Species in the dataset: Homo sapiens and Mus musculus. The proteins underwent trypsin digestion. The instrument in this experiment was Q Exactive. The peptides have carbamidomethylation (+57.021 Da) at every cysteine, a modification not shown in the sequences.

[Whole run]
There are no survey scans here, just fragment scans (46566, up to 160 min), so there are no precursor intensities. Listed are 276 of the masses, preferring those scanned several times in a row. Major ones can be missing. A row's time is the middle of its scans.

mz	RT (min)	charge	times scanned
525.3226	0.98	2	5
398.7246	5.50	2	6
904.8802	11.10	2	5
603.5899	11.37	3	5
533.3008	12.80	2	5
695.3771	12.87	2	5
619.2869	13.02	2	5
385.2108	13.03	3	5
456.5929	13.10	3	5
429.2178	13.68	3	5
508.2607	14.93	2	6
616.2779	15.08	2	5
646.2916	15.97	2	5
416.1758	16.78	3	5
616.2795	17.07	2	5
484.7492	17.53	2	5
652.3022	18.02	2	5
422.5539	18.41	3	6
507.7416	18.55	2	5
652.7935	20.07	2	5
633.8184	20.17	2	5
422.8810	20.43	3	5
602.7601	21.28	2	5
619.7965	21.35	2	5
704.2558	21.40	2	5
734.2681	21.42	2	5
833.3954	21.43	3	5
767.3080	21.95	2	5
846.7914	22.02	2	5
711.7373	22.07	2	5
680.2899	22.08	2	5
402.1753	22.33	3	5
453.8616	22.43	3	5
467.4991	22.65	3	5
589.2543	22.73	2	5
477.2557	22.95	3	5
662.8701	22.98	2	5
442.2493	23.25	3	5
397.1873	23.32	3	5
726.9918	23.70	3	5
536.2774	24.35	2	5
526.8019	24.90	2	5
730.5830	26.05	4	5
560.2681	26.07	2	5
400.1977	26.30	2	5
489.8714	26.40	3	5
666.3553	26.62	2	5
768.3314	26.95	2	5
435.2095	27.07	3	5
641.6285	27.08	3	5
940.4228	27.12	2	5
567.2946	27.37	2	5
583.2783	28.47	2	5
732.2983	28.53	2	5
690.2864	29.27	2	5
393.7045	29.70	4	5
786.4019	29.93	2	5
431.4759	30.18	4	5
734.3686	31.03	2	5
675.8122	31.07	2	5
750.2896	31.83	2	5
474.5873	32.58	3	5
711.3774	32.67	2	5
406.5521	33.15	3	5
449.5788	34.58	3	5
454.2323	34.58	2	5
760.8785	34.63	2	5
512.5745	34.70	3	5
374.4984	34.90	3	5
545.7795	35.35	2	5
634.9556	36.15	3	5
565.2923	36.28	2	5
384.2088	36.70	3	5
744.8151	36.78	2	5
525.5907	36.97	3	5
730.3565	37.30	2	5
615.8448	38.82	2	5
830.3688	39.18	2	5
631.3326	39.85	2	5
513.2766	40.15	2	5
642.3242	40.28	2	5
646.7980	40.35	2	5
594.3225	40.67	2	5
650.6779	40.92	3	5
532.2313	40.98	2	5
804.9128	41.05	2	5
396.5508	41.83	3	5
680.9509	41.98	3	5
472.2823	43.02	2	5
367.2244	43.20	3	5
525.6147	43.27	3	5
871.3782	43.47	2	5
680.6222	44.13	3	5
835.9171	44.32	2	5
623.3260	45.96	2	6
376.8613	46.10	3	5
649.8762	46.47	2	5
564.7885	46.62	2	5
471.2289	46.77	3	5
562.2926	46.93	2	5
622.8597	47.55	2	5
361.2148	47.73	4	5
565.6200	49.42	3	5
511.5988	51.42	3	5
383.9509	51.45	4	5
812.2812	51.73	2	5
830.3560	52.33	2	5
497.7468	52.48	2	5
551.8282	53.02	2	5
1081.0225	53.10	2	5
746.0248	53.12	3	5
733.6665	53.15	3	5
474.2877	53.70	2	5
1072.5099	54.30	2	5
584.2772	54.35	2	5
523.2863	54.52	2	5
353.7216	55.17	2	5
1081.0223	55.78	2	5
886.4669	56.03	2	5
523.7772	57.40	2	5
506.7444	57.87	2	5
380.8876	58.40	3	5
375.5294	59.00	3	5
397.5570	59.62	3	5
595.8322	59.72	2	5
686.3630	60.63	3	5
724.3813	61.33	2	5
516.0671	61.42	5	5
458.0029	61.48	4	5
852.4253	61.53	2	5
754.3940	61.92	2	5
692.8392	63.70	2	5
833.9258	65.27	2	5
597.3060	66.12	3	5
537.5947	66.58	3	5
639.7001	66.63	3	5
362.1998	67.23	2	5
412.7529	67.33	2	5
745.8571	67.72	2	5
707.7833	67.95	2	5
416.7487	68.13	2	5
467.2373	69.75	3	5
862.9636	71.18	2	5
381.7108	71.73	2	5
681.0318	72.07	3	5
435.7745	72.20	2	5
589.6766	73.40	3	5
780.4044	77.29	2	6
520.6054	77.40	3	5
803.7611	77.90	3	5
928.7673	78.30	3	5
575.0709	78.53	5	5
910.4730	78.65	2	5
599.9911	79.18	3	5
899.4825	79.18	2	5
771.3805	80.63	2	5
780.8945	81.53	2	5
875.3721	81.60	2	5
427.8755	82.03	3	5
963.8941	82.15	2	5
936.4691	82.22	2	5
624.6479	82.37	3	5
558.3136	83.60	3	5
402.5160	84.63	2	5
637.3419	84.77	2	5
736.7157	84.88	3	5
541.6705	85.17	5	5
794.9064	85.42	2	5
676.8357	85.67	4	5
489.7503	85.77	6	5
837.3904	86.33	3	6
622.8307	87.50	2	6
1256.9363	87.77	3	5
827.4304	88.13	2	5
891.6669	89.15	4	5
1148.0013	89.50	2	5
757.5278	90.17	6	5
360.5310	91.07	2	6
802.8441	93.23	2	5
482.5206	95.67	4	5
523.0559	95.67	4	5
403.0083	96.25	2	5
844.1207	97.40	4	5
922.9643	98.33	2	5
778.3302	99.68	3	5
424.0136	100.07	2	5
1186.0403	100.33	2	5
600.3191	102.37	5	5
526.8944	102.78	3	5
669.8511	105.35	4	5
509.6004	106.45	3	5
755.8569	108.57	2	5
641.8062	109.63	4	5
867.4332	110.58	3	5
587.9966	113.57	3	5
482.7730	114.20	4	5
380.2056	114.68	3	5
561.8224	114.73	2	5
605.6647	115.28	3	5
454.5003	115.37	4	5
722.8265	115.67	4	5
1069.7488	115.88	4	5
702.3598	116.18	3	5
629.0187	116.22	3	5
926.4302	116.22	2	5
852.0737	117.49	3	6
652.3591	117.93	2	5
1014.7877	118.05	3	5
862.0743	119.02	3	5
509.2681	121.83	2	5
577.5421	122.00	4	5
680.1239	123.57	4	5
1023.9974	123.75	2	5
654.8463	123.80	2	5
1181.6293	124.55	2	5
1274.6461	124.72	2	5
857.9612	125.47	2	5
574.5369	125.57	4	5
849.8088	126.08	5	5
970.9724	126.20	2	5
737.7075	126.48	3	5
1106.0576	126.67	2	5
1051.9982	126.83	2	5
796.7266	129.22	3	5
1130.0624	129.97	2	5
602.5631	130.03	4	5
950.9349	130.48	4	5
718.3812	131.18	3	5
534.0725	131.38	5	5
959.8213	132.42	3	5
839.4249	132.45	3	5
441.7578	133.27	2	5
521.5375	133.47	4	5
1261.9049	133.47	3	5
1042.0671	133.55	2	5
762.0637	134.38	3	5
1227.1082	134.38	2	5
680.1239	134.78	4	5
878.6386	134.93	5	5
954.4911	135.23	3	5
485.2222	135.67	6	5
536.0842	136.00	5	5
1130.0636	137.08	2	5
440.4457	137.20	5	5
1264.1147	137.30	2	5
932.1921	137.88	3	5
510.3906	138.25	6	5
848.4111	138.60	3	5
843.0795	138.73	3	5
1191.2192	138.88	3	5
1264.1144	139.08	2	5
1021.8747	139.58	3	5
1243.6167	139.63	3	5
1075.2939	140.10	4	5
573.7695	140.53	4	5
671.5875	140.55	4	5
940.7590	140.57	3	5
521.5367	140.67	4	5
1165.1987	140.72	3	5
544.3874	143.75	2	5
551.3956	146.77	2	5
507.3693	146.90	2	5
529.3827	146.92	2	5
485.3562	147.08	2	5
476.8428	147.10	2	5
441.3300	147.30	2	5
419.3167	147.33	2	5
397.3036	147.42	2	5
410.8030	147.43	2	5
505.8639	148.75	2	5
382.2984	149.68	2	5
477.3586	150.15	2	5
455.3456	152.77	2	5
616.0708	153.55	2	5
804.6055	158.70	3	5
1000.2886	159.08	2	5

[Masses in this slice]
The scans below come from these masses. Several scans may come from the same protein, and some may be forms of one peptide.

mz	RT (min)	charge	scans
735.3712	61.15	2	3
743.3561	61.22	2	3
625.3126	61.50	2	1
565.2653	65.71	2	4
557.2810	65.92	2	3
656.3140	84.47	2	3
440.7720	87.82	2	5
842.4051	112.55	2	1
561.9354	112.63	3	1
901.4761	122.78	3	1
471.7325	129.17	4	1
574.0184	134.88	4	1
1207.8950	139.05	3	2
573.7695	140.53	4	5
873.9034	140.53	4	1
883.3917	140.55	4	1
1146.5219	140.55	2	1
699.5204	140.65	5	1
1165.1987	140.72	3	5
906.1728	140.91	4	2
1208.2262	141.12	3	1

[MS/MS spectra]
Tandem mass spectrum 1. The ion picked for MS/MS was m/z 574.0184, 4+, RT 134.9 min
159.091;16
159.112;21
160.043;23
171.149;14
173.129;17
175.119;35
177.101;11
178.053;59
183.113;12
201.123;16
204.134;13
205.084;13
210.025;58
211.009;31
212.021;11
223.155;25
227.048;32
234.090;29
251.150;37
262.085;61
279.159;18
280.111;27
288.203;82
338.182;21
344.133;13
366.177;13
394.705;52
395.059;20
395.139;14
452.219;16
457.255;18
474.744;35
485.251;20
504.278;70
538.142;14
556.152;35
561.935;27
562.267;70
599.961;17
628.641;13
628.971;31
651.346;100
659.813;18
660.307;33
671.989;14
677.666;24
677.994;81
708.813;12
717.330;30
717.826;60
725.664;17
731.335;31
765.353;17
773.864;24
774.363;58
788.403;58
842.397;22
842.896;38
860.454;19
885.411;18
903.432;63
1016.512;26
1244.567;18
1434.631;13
Ions assigned:
y1	175.119
y2	288.203
y4	504.278
y5	651.346
y6	788.403
y6++	394.705
y7	903.432
y7++	452.219
y8	1016.512
y11++	659.813
y12++	717.330
y13++	773.864
y14++	842.397
y14+++	561.935
y16+++	628.641
y17+++	677.666
b2	262.085
y10-NH3	1244.567
y12-NH3++	708.813
y13-NH3++	765.353
a2	234.090
internal SL-CO	173.129
internal SL-H2O	183.113
internal SL	201.123
internal LH-CO	223.155
internal LH	251.150
internal SLH	338.182
internal HLD	366.177
internal CFS	395.139
internal FSLH	485.251
y14+++ M+1	562.267
y16+++ M+1	628.971
y12++ M+1	717.826
y13++ M+1	774.363
y14++ M+1	842.896
Best hit: TCFSLHLDGNMLDHFSELR isolated at M+1
Posterior probability: 55%
Competing matches: TCFSLHLDGN(+0.98)MLDHFSELR 30%; something unlisted 15%

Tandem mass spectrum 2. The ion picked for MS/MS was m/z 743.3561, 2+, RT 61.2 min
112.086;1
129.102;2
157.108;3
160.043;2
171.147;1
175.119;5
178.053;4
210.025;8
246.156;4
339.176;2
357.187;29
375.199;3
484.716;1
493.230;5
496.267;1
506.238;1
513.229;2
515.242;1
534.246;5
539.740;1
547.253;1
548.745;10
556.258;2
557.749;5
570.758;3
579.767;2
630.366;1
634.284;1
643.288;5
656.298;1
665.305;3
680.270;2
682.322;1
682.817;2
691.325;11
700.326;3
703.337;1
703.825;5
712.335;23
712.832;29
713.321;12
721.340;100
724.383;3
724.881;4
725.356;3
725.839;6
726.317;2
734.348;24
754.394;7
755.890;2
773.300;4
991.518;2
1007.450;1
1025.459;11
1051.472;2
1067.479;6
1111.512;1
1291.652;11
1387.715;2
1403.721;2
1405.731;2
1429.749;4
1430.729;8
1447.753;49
Ions assigned:
y1	175.119
y2	246.156
y3	375.199
y5	630.366
y8++	496.267
b9	1111.512
b9++	556.258
b11++	656.298
y1-H2O	157.108
y3-H2O	357.187
b9-H2O++	547.253
a2	171.147
precursor-H2O++	734.348
immonium R-NH3	112.086
Best hit: VVEEPYTVREAR with a calcium ion in place of two protons (+37.947 Da); the site is not settled
Posterior probability: 40%
Competing matches: something unlisted 60%

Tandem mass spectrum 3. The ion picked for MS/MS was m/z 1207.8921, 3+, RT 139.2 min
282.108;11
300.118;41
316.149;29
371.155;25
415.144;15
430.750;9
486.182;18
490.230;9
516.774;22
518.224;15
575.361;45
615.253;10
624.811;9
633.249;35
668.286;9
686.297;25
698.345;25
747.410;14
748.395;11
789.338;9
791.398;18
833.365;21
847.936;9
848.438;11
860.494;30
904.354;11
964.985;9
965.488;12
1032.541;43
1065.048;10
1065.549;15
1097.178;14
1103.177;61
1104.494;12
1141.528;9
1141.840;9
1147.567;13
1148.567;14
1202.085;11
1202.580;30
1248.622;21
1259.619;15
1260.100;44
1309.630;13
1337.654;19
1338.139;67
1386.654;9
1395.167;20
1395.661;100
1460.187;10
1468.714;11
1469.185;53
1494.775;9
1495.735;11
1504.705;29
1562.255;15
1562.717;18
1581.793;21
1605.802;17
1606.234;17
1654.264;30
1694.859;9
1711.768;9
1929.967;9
Ions assigned:
y5	575.361
y7	747.410
y8	860.494
y8++	430.750
y10	1032.541
y10++	516.774
y11	1147.567
y12	1248.622
y12++	624.811
y13	1395.661
y13++	698.345
y14	1494.775
y15	1581.793
y15++	791.398
y16	1694.859
y16++	847.936
y18++	964.985
y20++	1065.048
y22++	1202.580
y23++	1260.100
y24++	1309.630
y25++	1338.139
y26++	1395.167
b3	316.149
b6	615.253
b7	686.297
b8	833.365
y26-NH3++	1386.654
y27-NH3++	1460.187
b7-H2O	668.286
internal DPS-H2O	282.108
internal DPS	300.118
internal PSDA	371.155
internal DPSD	415.144
internal PSDAF	518.224
y16++ M+1	848.438
y18++ M+1	965.488
y20++ M+1	1065.549
y11 M+1	1148.567
Best hit: SLDPSDAFNGVDCN(+0.98)SLSFLSVFTDGDLGDSGKRK
Posterior probability: 75%
Competing matches: something unlisted 25%

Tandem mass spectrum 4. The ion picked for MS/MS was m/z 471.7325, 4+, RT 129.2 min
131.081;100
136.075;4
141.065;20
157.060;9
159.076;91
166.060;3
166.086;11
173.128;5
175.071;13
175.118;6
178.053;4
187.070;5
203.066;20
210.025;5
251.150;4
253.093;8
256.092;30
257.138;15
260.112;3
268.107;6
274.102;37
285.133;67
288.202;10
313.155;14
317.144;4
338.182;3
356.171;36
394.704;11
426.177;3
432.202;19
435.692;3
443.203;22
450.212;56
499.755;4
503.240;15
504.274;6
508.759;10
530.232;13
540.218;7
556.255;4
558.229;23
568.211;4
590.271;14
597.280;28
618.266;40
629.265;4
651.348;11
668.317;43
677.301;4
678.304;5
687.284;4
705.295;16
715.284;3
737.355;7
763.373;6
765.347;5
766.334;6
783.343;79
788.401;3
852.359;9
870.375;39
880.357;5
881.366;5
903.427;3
Ions assigned:
y1	175.118
y2	288.202
y4	504.274
y5	651.348
y6	788.401
y6++	394.704
y7	903.427
y8++	508.759
b3	338.182
b7	737.355
y8-H2O++	499.755
y13-NH3++	765.347
a2	173.128
Best hit: SLHLDGNMLDHFSELR
Posterior probability: 90%

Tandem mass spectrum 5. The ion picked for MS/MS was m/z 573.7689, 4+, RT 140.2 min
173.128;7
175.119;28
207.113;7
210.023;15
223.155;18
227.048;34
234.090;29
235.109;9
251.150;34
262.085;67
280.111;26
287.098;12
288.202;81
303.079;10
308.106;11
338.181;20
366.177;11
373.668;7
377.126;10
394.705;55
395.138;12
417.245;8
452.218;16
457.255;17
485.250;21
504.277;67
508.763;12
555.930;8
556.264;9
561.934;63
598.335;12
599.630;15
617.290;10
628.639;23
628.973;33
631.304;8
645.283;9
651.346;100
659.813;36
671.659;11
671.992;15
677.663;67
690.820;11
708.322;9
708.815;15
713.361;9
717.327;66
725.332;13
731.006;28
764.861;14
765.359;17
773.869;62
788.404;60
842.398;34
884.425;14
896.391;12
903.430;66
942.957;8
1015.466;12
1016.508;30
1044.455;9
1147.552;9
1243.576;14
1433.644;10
Compared with scan 4, the neutral mass is about 408.15 Da heavier. The peaks in common include that scan's y1, y2, y4, y5, y6, y6++, y7 and y8++.
Ions assigned:
y1	175.119
y2	288.202
y3	417.245
y4	504.277
y5	651.346
y6	788.404
y6++	394.705
y7	903.430
y7++	452.218
y8	1016.508
y8++	508.763
y9	1147.552
y10++	631.304
y11++	659.813
y12	1433.644
y12++	717.327
y13++	773.869
y14++	842.398
y14+++	561.934
y15+++	599.630
y16+++	628.639
y17+++	677.663
y18+++	731.006
b2	262.085
b6++	373.668
y10-H2O	1243.576
y12-H2O++	708.322
y12-NH3++	708.815
y13-H2O++	764.861
y13-NH3++	765.359
a2	234.090
internal FS-CO	207.113
internal LH-CO	223.155
internal FS	235.109
internal LH	251.150
internal CF-CO	280.111
internal DGN	287.098
internal CF	308.106
internal SLH	338.181
internal HLD	366.177
internal CFS-H2O	377.126
internal CFS	395.138
internal FSLH	485.250
y16+++ M+1	628.973
Best hit: TCFSLHLDGNMLDHFSELR
Posterior probability: 99%

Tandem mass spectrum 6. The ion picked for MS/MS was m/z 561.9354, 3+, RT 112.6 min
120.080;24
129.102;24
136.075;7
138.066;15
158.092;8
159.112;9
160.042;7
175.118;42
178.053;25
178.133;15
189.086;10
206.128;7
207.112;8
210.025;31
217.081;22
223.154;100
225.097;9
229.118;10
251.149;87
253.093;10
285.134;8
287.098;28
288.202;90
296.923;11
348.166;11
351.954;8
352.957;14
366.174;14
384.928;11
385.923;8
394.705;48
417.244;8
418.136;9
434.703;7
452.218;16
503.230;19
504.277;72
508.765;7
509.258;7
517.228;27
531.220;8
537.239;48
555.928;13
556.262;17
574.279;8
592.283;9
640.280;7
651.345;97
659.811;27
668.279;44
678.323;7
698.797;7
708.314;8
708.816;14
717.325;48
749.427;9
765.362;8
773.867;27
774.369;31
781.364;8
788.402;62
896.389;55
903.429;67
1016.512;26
Compared with scan 4, the neutral mass is about 200.12 Da lighter. The peaks in common include that scan's y1, y2, y4, y5, y6, y6++, y7 and y8++. Moved by the same mass: that scan's b7 to 537.239 (b5 here).
Ions assigned:
y1	175.118
y2	288.202
y3	417.244
y4	504.277
y5	651.345
y6	788.402
y6++	394.705
y7	903.429
y7++	452.218
y8	1016.512
y8++	508.765
y9++	574.279
y11++	659.811
y12++	717.325
y13++	773.867
b2	251.149
b3	366.174
b5	537.239
b6	668.279
b7	781.364
b8	896.389
b9++	517.228
b12++	698.797
y1-NH3	158.092
y12-H2O++	708.314
y12-NH3++	708.816
b3-H2O	348.166
a2	223.154
a6	640.280
precursor-H2O+++	555.928
precursor-NH3+++	556.262
internal SE-CO	189.086
internal SE	217.081
internal DH-CO	225.097
internal LD	229.118
internal DH	253.093
internal HF	285.134
internal DGN	287.098
internal DGNM	418.136
immonium F	120.080
y13++ M+1	774.369
Best hit: HLDGNMLDHFSELR
Posterior probability: 99%

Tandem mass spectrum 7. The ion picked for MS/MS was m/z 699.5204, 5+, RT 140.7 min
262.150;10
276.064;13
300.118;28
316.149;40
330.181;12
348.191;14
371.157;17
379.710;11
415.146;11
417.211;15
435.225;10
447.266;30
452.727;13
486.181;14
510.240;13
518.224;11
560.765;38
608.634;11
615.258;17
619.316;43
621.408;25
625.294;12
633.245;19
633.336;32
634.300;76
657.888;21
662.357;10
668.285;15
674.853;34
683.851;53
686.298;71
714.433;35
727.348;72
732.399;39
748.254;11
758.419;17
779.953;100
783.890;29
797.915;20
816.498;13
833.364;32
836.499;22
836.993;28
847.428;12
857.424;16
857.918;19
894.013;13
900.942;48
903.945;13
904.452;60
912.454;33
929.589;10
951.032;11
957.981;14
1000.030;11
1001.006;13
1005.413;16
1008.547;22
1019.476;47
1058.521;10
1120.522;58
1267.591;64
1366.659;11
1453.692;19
Ions assigned:
y4	447.266
y6	619.316
y7	732.399
y8	847.428
y9	904.452
y9++	452.727
y10	1019.476
y10++	510.240
y11	1120.522
y11++	560.765
y12	1267.591
y12++	634.300
y13	1366.659
y14	1453.692
y14++	727.348
y15++	783.890
y16++	857.424
y17++	900.942
y19++	1001.006
b3	316.149
b6	615.258
b7	686.298
b8	833.364
b10	1005.413
y12-H2O++	625.294
b7-H2O	668.285
internal DC	276.064
internal DPS	300.118
internal LSF-H2O	330.181
internal LSF	348.191
internal PSDA	371.157
internal DPSD	415.146
internal SLSF	435.225
internal PSDAF	518.224
y16++ M+1	857.918
Best hit: SLDPSDAFN(+0.98)GVDCNSLSFLSVFTDGDLGDSGKR
Posterior probability: 80%
Competing matches: SLDPSDAFNGVDCN(+0.98)SLSFLSVFTDGDLGDSGKR 5%

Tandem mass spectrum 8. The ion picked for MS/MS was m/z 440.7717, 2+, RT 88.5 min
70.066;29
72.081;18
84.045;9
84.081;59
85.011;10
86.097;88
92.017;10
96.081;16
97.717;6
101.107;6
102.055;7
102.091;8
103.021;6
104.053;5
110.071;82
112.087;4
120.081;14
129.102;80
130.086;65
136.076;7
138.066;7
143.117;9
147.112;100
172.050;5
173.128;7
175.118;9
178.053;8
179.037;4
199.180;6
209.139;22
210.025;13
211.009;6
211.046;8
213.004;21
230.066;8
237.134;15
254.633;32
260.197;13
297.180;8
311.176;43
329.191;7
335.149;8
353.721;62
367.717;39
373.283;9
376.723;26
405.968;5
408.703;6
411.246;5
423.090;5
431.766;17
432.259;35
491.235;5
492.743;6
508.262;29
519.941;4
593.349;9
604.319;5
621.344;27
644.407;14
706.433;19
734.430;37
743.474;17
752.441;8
Ions assigned:
y1	147.112
y2	260.197
y3	373.283
y5	644.407
y6	743.474
b2	237.134
b4	508.262
b4++	254.633
b5	621.344
b5++	311.176
b6	734.430
b6++	367.717
y1-H2O	129.102
y1-NH3	130.086
b4-NH3	491.235
b5-NH3	604.319
a2	209.139
a5	593.349
a6	706.433
precursor-H2O++	431.766
precursor-NH3++	432.259
immonium V	72.081
immonium K-NH3	84.081
immonium L/I	86.097
immonium K	101.107
immonium H	110.071
immonium R-NH3	112.087
Best hit: HVRDLLK
Posterior probability: 99%

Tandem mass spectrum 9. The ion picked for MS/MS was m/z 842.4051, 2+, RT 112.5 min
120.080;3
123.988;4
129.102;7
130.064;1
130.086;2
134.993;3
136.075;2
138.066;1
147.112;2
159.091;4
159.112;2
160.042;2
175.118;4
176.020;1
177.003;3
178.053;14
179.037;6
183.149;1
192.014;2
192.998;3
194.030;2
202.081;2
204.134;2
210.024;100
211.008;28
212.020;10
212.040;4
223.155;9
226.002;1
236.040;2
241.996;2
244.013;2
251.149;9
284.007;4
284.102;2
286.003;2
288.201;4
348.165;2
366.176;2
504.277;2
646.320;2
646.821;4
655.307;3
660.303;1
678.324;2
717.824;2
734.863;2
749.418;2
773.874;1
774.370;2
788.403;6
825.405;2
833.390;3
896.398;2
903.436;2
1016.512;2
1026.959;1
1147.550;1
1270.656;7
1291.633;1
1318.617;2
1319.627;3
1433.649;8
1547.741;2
The same neutral mass as scan 6, in a different charge state and at about the same time. The peaks in common include that scan's b8, y1, y2, y4, y6, y7, y8 and y13++.
Ions assigned:
y1	175.118
y2	288.201
y4	504.277
y6	788.403
y7	903.436
y8	1016.512
y9	1147.550
y11	1318.617
y12	1433.649
y13++	773.874
b2	251.149
b3	366.176
b8	896.398
b3-H2O	348.165
a2	223.155
precursor-H2O++	833.390
immonium F	120.080
y13++ M+1	774.370
y11 M+1	1319.627
Best hit: HLDGNMLDHFSELR
Posterior probability: 90%

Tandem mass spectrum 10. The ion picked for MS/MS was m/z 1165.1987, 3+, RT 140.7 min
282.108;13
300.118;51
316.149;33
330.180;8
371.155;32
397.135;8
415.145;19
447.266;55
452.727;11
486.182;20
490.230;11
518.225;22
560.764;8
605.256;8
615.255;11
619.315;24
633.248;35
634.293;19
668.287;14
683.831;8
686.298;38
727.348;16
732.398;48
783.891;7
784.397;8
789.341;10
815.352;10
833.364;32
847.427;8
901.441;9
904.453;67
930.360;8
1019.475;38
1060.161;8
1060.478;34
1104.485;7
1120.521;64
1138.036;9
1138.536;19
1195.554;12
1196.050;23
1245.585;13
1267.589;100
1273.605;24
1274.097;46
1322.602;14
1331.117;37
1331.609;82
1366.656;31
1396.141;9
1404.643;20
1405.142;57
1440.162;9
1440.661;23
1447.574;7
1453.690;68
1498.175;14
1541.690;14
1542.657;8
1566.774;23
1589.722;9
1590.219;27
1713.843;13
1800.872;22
Ions assigned:
y4	447.266
y6	619.315
y7	732.398
y8	847.427
y9	904.453
y9++	452.727
y10	1019.475
y11	1120.521
y11++	560.764
y12	1267.589
y12++	634.293
y13	1366.656
y13++	683.831
y14	1453.690
y14++	727.348
y15	1566.774
y15++	783.891
y16	1713.843
y17	1800.872
y21++	1138.036
y22++	1195.554
y25++	1331.117
y26++	1404.643
y27++	1440.162
y30++	1589.722
b3	316.149
b6	615.255
b7	686.298
b8	833.364
b11	1104.485
y25-NH3++	1322.602
b7-H2O	668.287
b8-H2O	815.352
internal DPS-H2O	282.108
internal DPS	300.118
internal PSDA	371.155
internal DPSD	415.145
internal PSDAF	518.225
internal PSDAFN(+0.98)	633.248
y15++ M+1	784.397
y21++ M+1	1138.536
y22++ M+1	1196.050
y25++ M+1	1331.609
y26++ M+1	1405.142
y27++ M+1	1440.661
y30++ M+1	1590.219
Best hit: SLDPSDAFN(+0.98)GVDCNSLSFLSVFTDGDLGDSGKR
Posterior probability: 75%
Competing matches: SLDPSDAFNGVDCN(+0.98)SLSFLSVFTDGDLGDSGKR 10%; something unlisted 15%

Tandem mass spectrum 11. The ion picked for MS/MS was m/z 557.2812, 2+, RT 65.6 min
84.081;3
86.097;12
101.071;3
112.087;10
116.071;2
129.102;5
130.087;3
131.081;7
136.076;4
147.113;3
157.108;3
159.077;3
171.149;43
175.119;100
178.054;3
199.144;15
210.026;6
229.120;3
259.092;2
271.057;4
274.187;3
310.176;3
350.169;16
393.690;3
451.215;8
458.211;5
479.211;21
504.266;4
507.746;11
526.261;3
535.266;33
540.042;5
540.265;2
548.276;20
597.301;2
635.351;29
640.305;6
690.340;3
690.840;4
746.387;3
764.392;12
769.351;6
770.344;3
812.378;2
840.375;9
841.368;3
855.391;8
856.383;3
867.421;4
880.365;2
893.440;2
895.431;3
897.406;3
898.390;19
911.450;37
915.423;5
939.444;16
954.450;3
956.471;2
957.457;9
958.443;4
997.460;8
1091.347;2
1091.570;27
Ions assigned:
y1	175.119
y2	274.187
y5	635.351
y6	764.392
y7	915.423
y7++	458.211
y8++	507.746
b2	199.144
b3	350.169
b4	479.211
b7	840.375
b8	939.444
y1-H2O	157.108
y6-H2O	746.387
y7-H2O	897.406
y7-NH3	898.390
y8-NH3	997.460
a2	171.149
a4	451.215
a7	812.378
a8	911.450
precursor-H2O++	548.276
immonium R-NH3	112.087
immonium Y	136.076
Best hit: VVEEPYTVR plus a sodium ion in place of a proton (+21.982 Da), site not determined
Posterior probability: 90%

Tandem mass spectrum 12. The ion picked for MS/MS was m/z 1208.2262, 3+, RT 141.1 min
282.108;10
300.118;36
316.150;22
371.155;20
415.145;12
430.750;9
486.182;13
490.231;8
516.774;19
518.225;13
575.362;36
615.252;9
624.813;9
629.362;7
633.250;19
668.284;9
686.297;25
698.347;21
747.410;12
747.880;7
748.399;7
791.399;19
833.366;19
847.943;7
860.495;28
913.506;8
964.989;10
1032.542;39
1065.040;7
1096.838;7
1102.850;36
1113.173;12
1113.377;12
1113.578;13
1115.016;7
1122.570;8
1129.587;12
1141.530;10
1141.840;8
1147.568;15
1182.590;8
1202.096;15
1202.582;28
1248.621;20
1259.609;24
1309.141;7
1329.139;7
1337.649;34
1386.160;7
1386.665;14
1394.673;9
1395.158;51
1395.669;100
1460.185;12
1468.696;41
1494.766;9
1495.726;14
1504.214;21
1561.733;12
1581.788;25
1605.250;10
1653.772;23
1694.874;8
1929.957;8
Ions assigned:
y5	575.362
y7	747.410
y8	860.495
y8++	430.750
y10	1032.542
y10++	516.774
y11	1147.568
y12	1248.621
y12++	624.813
y13	1395.669
y13++	698.347
y14	1494.766
y14++	747.880
y15	1581.788
y15++	791.399
y16	1694.874
y16++	847.943
y18++	964.989
y20++	1065.040
y22++	1202.096
y23++	1259.609
y24++	1309.141
y25++	1337.649
y26++	1395.158
y27++	1468.696
y28++	1504.214
y29++	1561.733
y30++	1605.250
y31++	1653.772
y31+++	1102.850
b3	316.150
b6	615.252
b7	686.297
b8	833.366
y25-NH3++	1329.139
y26-H2O++	1386.160
y26-NH3++	1386.665
y27-NH3++	1460.185
b7-H2O	668.284
internal DPS-H2O	282.108
internal DPS	300.118
internal PSDA	371.155
internal DPSD	415.145
internal PSDAF	518.225
internal PSDAFN(+0.98)	633.250
Best hit: SLDPSDAFN(+0.98)GVDCNSLSFLSVFTDGDLGDSGKRK isolated at M+1
Posterior probability: 90%

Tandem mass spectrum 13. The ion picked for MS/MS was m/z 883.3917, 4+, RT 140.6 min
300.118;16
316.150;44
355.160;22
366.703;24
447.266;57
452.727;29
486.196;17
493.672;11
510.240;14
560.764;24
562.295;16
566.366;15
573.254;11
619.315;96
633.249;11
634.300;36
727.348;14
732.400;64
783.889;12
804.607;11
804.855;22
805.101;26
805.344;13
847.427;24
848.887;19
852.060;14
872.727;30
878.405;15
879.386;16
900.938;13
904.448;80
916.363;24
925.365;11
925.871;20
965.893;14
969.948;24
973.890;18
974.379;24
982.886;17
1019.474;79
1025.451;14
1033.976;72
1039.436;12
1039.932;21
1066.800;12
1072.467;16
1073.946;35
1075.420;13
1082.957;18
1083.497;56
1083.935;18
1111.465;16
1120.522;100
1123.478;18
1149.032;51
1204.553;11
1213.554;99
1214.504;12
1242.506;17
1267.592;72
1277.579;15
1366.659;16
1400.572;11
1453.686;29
Ions assigned:
y4	447.266
y5	562.295
y6	619.315
y7	732.400
y7++	366.703
y8	847.427
y9	904.448
y9++	452.727
y10	1019.474
y10++	510.240
y11	1120.522
y11++	560.764
y12	1267.592
y12++	634.300
y13	1366.659
y14	1453.686
y14++	727.348
y15++	783.889
y17++	900.938
y30+++	1072.467
y30++++	804.607
b3	316.150
internal DPS	300.118
y30++++ M+1	804.855
y30++++ M+2	805.101
y30++++ M+3	805.344
Best hit: SLDPSDAFNGVDCNSLSFLSVFTDGDLGDSGKR and a potassium ion in place of a proton (+37.956 Da), position not fixed by the fragments
Posterior probability: 40%
Competing matches: something unlisted 60%

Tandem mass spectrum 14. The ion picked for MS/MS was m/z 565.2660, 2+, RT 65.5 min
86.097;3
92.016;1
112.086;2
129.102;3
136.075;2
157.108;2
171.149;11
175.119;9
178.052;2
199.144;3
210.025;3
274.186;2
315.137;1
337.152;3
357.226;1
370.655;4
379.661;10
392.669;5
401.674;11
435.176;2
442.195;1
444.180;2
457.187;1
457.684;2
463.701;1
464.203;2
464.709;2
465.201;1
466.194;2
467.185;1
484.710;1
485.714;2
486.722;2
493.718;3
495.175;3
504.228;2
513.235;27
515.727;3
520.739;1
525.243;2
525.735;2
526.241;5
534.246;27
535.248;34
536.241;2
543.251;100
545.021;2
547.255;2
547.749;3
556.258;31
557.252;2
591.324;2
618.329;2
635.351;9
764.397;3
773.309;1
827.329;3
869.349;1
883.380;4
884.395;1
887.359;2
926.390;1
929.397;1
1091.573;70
Against scan 11, the neutral mass is about 15.97 Da heavier. Recurring here: scan 11's b2, y1, y2, y5 and y6. Moved by the same mass, divided by the ion's charge: that scan's b4 to 495.175, y7++ to 466.194, y8++ to 515.727.
Ions assigned:
y1	175.119
y2	274.186
y5	635.351
y6	764.397
y7++	466.194
y8++	515.727
b2	199.144
b4	495.175
y1-H2O	157.108
y3-H2O	357.226
y5-NH3	618.329
y7-H2O++	457.187
y7-NH3++	457.684
a2	171.149
precursor-H2O++	556.258
immonium R-NH3	112.086
immonium Y	136.075
Best hit: VVEEPYTVR + a calcium ion in place of two protons (+37.947 Da) (site open)
Posterior probability: 75%
Competing matches: something unlisted 25%

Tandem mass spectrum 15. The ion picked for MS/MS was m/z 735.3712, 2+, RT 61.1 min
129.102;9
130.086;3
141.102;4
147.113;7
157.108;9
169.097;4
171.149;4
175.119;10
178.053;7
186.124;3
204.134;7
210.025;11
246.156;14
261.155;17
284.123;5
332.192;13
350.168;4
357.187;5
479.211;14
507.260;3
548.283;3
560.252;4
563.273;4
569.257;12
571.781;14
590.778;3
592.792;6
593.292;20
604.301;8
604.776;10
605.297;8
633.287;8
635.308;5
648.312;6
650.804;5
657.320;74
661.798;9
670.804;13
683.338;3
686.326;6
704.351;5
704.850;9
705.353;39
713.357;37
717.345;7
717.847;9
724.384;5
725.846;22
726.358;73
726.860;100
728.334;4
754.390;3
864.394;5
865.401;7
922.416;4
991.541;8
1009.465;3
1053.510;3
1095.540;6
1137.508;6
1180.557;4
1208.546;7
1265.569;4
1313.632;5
Ions assigned:
y1	175.119
y2	246.156
y8	991.541
b3	350.168
b4	479.211
b9	1095.540
b9++	548.283
b11++	648.312
y1-H2O	157.108
y3-H2O	357.187
a2	171.149
precursor-H2O++	726.358
precursor-NH3++	726.860
Best hit: VVEEPYTVREAR with a sodium ion in place of a proton (+21.982 Da) (unlocalised)
Posterior probability: 30%
Competing matches: something unlisted 70%

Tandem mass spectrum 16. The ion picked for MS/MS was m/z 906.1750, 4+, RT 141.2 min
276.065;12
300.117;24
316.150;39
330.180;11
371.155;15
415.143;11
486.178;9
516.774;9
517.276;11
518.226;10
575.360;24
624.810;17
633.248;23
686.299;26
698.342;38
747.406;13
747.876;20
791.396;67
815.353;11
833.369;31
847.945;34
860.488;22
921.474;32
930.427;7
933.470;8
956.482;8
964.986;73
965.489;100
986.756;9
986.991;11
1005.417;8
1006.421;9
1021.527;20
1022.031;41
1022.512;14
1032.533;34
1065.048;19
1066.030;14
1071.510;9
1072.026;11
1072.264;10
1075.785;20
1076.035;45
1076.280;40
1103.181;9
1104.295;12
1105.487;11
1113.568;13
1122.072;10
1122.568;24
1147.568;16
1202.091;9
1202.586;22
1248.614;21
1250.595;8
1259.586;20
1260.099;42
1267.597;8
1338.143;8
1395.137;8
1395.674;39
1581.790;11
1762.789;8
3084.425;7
Ions assigned:
y5	575.360
y7	747.406
y8	860.488
y10	1032.533
y10++	516.774
y11	1147.568
y12	1248.614
y12++	624.810
y13	1395.674
y13++	698.342
y14++	747.876
y15	1581.790
y15++	791.396
y16++	847.945
y17++	921.474
y18++	964.986
y19++	1021.527
y20++	1065.048
y21++	1122.072
y22++	1202.091
y23++	1259.586
y26++	1395.137
y26+++	930.427
b3	316.150
b7	686.299
b8	833.369
b10	1005.417
y18-NH3++	956.482
y21-NH3++	1113.568
y23-H2O++	1250.595
b8-H2O	815.353
internal DC	276.065
internal DPS	300.117
internal PSDA	371.155
internal DPSD	415.143
internal PSDAF	518.226
internal PSDAFN(+0.98)	633.248
y10++ M+1	517.276
y18++ M+1	965.489
b10 M+1	1006.421
y19++ M+1	1022.031
y21++ M+1	1122.568
y22++ M+1	1202.586
Best hit: SLDPSDAFN(+0.98)GVDCNSLSFLSVFTDGDLGDSGKRK
Posterior probability: 80%
Competing matches: SLDPSDAFNGVDCN(+0.98)SLSFLSVFTDGDLGDSGKRK 10%; SLDPSDAFNGVDCNSLSFLSVFTDGDLGDSGKRK isolated at M+1 5%

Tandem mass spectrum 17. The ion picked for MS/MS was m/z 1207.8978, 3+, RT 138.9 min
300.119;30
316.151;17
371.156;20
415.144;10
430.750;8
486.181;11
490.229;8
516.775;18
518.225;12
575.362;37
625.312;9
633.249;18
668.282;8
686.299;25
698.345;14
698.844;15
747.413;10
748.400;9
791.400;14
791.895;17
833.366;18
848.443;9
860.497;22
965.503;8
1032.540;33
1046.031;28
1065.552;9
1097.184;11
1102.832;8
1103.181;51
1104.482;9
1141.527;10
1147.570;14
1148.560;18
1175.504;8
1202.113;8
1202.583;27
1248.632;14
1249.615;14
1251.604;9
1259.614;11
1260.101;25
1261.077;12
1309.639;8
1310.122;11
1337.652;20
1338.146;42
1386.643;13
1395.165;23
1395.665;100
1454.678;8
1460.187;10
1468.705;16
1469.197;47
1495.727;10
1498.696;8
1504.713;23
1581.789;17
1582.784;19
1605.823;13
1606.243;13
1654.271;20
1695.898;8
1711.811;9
Ions assigned:
y5	575.362
y7	747.413
y8	860.497
y8++	430.750
y10	1032.540
y10++	516.775
y11	1147.570
y12	1248.632
y13	1395.665
y13++	698.345
y15	1581.789
y15++	791.400
y22++	1202.583
y23++	1260.101
y24++	1309.639
y25++	1338.146
y26++	1395.165
y27++	1468.705
b3	316.151
b7	686.299
b8	833.366
y26-NH3++	1386.643
y27-NH3++	1460.187
b7-H2O	668.282
internal DPS	300.119
internal PSDA	371.156
internal DPSD	415.144
internal PSDAF	518.225
y13++ M+1	698.844
y15++ M+1	791.895
y27++ M+1	1469.197
y15 M+1	1582.784
Best hit: SLDPSDAFNGVDCN(+0.98)SLSFLSVFTDGDLGDSGKRK
Posterior probability: 20%
Competing matches: SLDPSDAFN(+0.98)GVDCNSLSFLSVFTDGDLGDSGKRK 5%; something unlisted 75%

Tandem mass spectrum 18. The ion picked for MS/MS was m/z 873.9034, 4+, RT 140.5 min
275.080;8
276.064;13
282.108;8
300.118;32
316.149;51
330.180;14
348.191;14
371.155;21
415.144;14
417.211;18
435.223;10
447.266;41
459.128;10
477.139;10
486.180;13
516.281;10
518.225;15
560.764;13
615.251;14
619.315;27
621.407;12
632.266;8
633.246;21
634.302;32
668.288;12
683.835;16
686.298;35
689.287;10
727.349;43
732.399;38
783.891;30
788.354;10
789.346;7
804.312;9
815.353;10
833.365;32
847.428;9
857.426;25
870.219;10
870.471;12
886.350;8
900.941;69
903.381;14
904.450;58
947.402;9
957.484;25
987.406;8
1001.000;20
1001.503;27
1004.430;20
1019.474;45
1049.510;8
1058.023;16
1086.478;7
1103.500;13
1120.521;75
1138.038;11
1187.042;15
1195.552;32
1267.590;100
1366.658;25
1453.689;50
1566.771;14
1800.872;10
Ions assigned:
y4	447.266
y6	619.315
y7	732.399
y8	847.428
y9	904.450
y10	1019.474
y11	1120.521
y11++	560.764
y12	1267.590
y12++	634.302
y13	1366.658
y13++	683.835
y14	1453.689
y14++	727.349
y15	1566.771
y15++	783.891
y16++	857.426
y17	1800.872
y17++	900.941
y18++	957.484
y19++	1001.000
y20++	1058.023
y21++	1138.038
y22++	1195.552
b3	316.149
b7	686.298
b8	833.365
b9	947.402
b10	1004.430
b11	1103.500
y20-NH3++	1049.510
y22-NH3++	1187.042
b7-H2O	668.288
b8-H2O	815.353
b10-NH3	987.406
b11-NH3	1086.478
internal CN	275.080
internal DC	276.064
internal DPS-H2O	282.108
internal DPS	300.118
internal LSF-H2O	330.180
internal LSF	348.191
internal PSDA	371.155
internal DPSD	415.144
internal SLSF	435.223
internal DCNS	477.139
internal PSDAF	518.225
internal PSDAFN	632.266
y19++ M+1	1001.503
Best hit: SLDPSDAFNGVDCNSLSFLSVFTDGDLGDSGKR
Posterior probability: 99%

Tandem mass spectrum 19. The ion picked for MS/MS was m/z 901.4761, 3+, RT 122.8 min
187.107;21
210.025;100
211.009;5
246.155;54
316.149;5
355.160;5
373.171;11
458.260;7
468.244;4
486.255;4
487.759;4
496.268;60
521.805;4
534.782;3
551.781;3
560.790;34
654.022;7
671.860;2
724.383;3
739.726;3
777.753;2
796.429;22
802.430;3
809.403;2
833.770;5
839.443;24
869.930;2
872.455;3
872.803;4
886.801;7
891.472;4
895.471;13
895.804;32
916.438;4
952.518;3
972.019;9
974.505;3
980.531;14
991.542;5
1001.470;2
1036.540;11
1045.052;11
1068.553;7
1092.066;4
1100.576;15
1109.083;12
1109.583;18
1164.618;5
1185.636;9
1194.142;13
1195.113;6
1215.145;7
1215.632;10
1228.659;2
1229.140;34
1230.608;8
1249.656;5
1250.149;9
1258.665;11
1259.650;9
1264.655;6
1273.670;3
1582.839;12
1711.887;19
Ions assigned:
y2	246.155
y8++	496.268
y9++	560.790
y12++	724.383
y13++	802.430
y17++	980.531
y18++	1045.052
y19++	1109.083
y21++	1194.142
y21+++	796.429
y22++	1258.665
y22+++	839.443
b2	187.107
b3	316.149
b4	373.171
b5	486.255
b15	1582.839
b16	1711.887
b21++	1164.618
b22++	1229.140
b23++	1264.655
y8-NH3	974.505
y8-NH3++	487.759
y9-H2O++	551.781
y17-NH3++	972.019
y18-NH3++	1036.540
y19-NH3++	1100.576
y22-H2O++	1249.656
y22-NH3++	1250.149
b4-H2O	355.160
b5-H2O	468.244
a5	458.260
precursor-H2O+++	895.471
precursor-NH3+++	895.804
y19++ M+1	1109.583
Best hit: SVEGLQEGSVLRVVEEPYTVREAR
Posterior probability: 99%

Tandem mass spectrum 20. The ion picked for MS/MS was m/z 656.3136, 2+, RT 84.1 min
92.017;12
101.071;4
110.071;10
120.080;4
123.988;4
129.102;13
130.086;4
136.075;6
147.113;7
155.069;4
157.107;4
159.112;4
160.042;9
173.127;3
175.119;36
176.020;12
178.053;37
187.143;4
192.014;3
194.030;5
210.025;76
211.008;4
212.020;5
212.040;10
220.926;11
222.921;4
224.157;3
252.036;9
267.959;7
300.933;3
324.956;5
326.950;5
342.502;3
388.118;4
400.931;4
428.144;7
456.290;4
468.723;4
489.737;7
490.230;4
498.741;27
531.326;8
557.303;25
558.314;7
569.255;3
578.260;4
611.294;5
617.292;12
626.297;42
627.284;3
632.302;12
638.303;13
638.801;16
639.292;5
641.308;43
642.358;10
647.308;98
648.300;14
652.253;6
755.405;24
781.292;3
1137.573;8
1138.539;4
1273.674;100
Ions assigned: none
Best hit: unknown

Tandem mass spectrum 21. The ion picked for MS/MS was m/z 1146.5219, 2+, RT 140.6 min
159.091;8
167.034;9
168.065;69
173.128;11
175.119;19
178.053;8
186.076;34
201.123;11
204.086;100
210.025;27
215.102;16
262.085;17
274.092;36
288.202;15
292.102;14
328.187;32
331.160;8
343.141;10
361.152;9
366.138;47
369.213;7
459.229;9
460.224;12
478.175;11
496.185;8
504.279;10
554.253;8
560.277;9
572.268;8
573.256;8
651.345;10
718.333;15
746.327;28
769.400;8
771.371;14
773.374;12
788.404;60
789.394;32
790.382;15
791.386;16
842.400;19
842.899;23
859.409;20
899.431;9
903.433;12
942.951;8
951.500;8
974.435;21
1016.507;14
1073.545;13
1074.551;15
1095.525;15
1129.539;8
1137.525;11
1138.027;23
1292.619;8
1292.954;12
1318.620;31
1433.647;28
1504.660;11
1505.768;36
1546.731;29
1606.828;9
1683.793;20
Same neutral mass as scan 5, at another charge and at about the same time. Shared peaks include scan 5's y2, y4, y5, y6, y7, y8, y12 and y14++.
Ions assigned:
y1	175.119
y2	288.202
y4	504.279
y5	651.345
y6	788.404
y7	903.433
y8	1016.507
y11	1318.620
y12	1433.647
y13	1546.731
y14	1683.793
y14++	842.400
b2	262.085
b4	496.185
b6	746.327
b7	859.409
b8	974.435
b10++	573.256
b13	1504.660
y6-NH3	771.371
y9-H2O	1129.539
b4-H2O	478.175
a6	718.333
precursor-H2O++	1137.525
precursor-NH3++	1138.027
y14++ M+1	842.899
Best hit: TCFSLHLDGNMLDHFSELR
Posterior probability: 90%

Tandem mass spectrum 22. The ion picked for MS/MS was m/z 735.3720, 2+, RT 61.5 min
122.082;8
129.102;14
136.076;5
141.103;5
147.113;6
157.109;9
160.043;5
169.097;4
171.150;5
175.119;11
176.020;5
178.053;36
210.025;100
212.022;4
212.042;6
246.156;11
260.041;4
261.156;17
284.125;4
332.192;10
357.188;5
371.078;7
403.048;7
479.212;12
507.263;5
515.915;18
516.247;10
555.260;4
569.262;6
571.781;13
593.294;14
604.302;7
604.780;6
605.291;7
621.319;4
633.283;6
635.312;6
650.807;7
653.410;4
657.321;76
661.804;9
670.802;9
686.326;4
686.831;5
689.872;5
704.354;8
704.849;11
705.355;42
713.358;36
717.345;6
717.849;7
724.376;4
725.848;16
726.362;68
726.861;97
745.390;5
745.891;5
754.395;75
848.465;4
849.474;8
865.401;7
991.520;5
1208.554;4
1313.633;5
Ions assigned: none
Best hit: not identified

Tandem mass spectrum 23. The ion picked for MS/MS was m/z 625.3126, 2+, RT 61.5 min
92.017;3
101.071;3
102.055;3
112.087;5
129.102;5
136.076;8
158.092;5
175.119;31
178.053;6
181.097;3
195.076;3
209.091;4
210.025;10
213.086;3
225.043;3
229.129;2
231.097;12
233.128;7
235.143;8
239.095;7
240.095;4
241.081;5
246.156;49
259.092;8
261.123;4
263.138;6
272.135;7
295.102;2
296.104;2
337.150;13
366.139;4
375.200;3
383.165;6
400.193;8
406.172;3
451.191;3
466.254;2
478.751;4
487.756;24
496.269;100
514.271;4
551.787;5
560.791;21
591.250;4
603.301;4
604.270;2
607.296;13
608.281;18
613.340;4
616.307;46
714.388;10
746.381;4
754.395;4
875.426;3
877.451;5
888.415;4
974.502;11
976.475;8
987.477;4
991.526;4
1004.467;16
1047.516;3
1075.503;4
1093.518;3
Compared with scan 19, the neutral mass is about 1452.80 Da lighter. Recurring here: that scan's y2, y8++ and y9++. Shifted by that mass: that scan's b16 to 259.092 (b2 here).
Ions assigned:
y1	175.119
y2	246.156
y3	375.200
y8	991.526
y8++	496.269
y9++	560.791
b2	259.092
b7	875.426
b8	1004.467
b9	1075.503
y1-NH3	158.092
y2-NH3	229.129
y4-NH3	514.271
y5-NH3	613.340
y6-NH3	714.388
y7-NH3	877.451
y8-NH3	974.502
y8-NH3++	487.756
y9-H2O++	551.787
b2-H2O	241.081
a1	102.055
a2	231.097
a8	976.475
a9	1047.516
precursor-H2O++	616.307
internal PY-CO	233.128
internal PY	261.123
internal PYTVRE	746.381
immonium R-NH3	112.087
immonium Y	136.076
Best hit: EEPYTVREAR
Posterior probability: 99%

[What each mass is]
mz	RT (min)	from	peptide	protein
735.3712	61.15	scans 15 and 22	VVEEPYTVREAR with a sodium ion in place of a proton (+21.982 Da); the site is not settled (only a guess)	Cluh, if the peptide is right
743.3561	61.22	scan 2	VVEEPYTVREAR, carrying a calcium ion in place of two protons (+37.947 Da) at an undetermined site (only a guess)	Cluh, if the peptide is right
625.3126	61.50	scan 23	EEPYTVREAR	Cluh
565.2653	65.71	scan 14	VVEEPYTVR and a calcium ion in place of two protons (+37.947 Da), position not fixed by the fragments (uncertain)	Cluh, if the peptide is right
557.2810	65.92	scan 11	VVEEPYTVR + a sodium ion in place of a proton (+21.982 Da) (site open)	Cluh
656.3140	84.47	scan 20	unknown	-
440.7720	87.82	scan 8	HVRDLLK	Cluh
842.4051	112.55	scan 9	HLDGNMLDHFSELR	Cluh
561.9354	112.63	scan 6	HLDGNMLDHFSELR	Cluh
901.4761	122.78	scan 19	SVEGLQEGSVLRVVEEPYTVREAR	Cluh
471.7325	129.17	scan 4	SLHLDGNMLDHFSELR	Cluh
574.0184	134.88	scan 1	TCFSLHLDGNMLDHFSELR isolated at M+1 (uncertain)	Cluh
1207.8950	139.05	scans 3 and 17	SLDPSDAFNGVDCN(+0.98)SLSFLSVFTDGDLGDSGKRK (uncertain)	Cluh, if the peptide is right
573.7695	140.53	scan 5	TCFSLHLDGNMLDHFSELR	Cluh
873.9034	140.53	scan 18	SLDPSDAFNGVDCNSLSFLSVFTDGDLGDSGKR	Cluh
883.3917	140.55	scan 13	SLDPSDAFNGVDCNSLSFLSVFTDGDLGDSGKR with a potassium ion in place of a proton (+37.956 Da) (unlocalised) (only a guess)	Cluh, if the peptide is right
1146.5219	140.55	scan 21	TCFSLHLDGNMLDHFSELR	Cluh
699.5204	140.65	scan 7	SLDPSDAFN(+0.98)GVDCNSLSFLSVFTDGDLGDSGKR (uncertain)	Cluh
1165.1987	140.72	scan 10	SLDPSDAFN(+0.98)GVDCNSLSFLSVFTDGDLGDSGKR (uncertain)	Cluh, if the peptide is right
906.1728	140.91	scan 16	SLDPSDAFN(+0.98)GVDCNSLSFLSVFTDGDLGDSGKRK (modification uncertain)	Cluh
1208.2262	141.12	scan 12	SLDPSDAFN(+0.98)GVDCNSLSFLSVFTDGDLGDSGKRK isolated at M+1	Cluh

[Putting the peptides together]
- Scans 1, 4, 5, 6, 7, 8, 9, 11, 12, 16, 18, 19, 21 and 23: 9 peptides of Clustered mitochondria protein homolog (Cluh, Q5SW19, Mus musculus). These scans cover residues 87-129 and 134-174 of its 1315 residues. Scans 2, 3, 10, 13, 14, 15 and 17 may belong here too.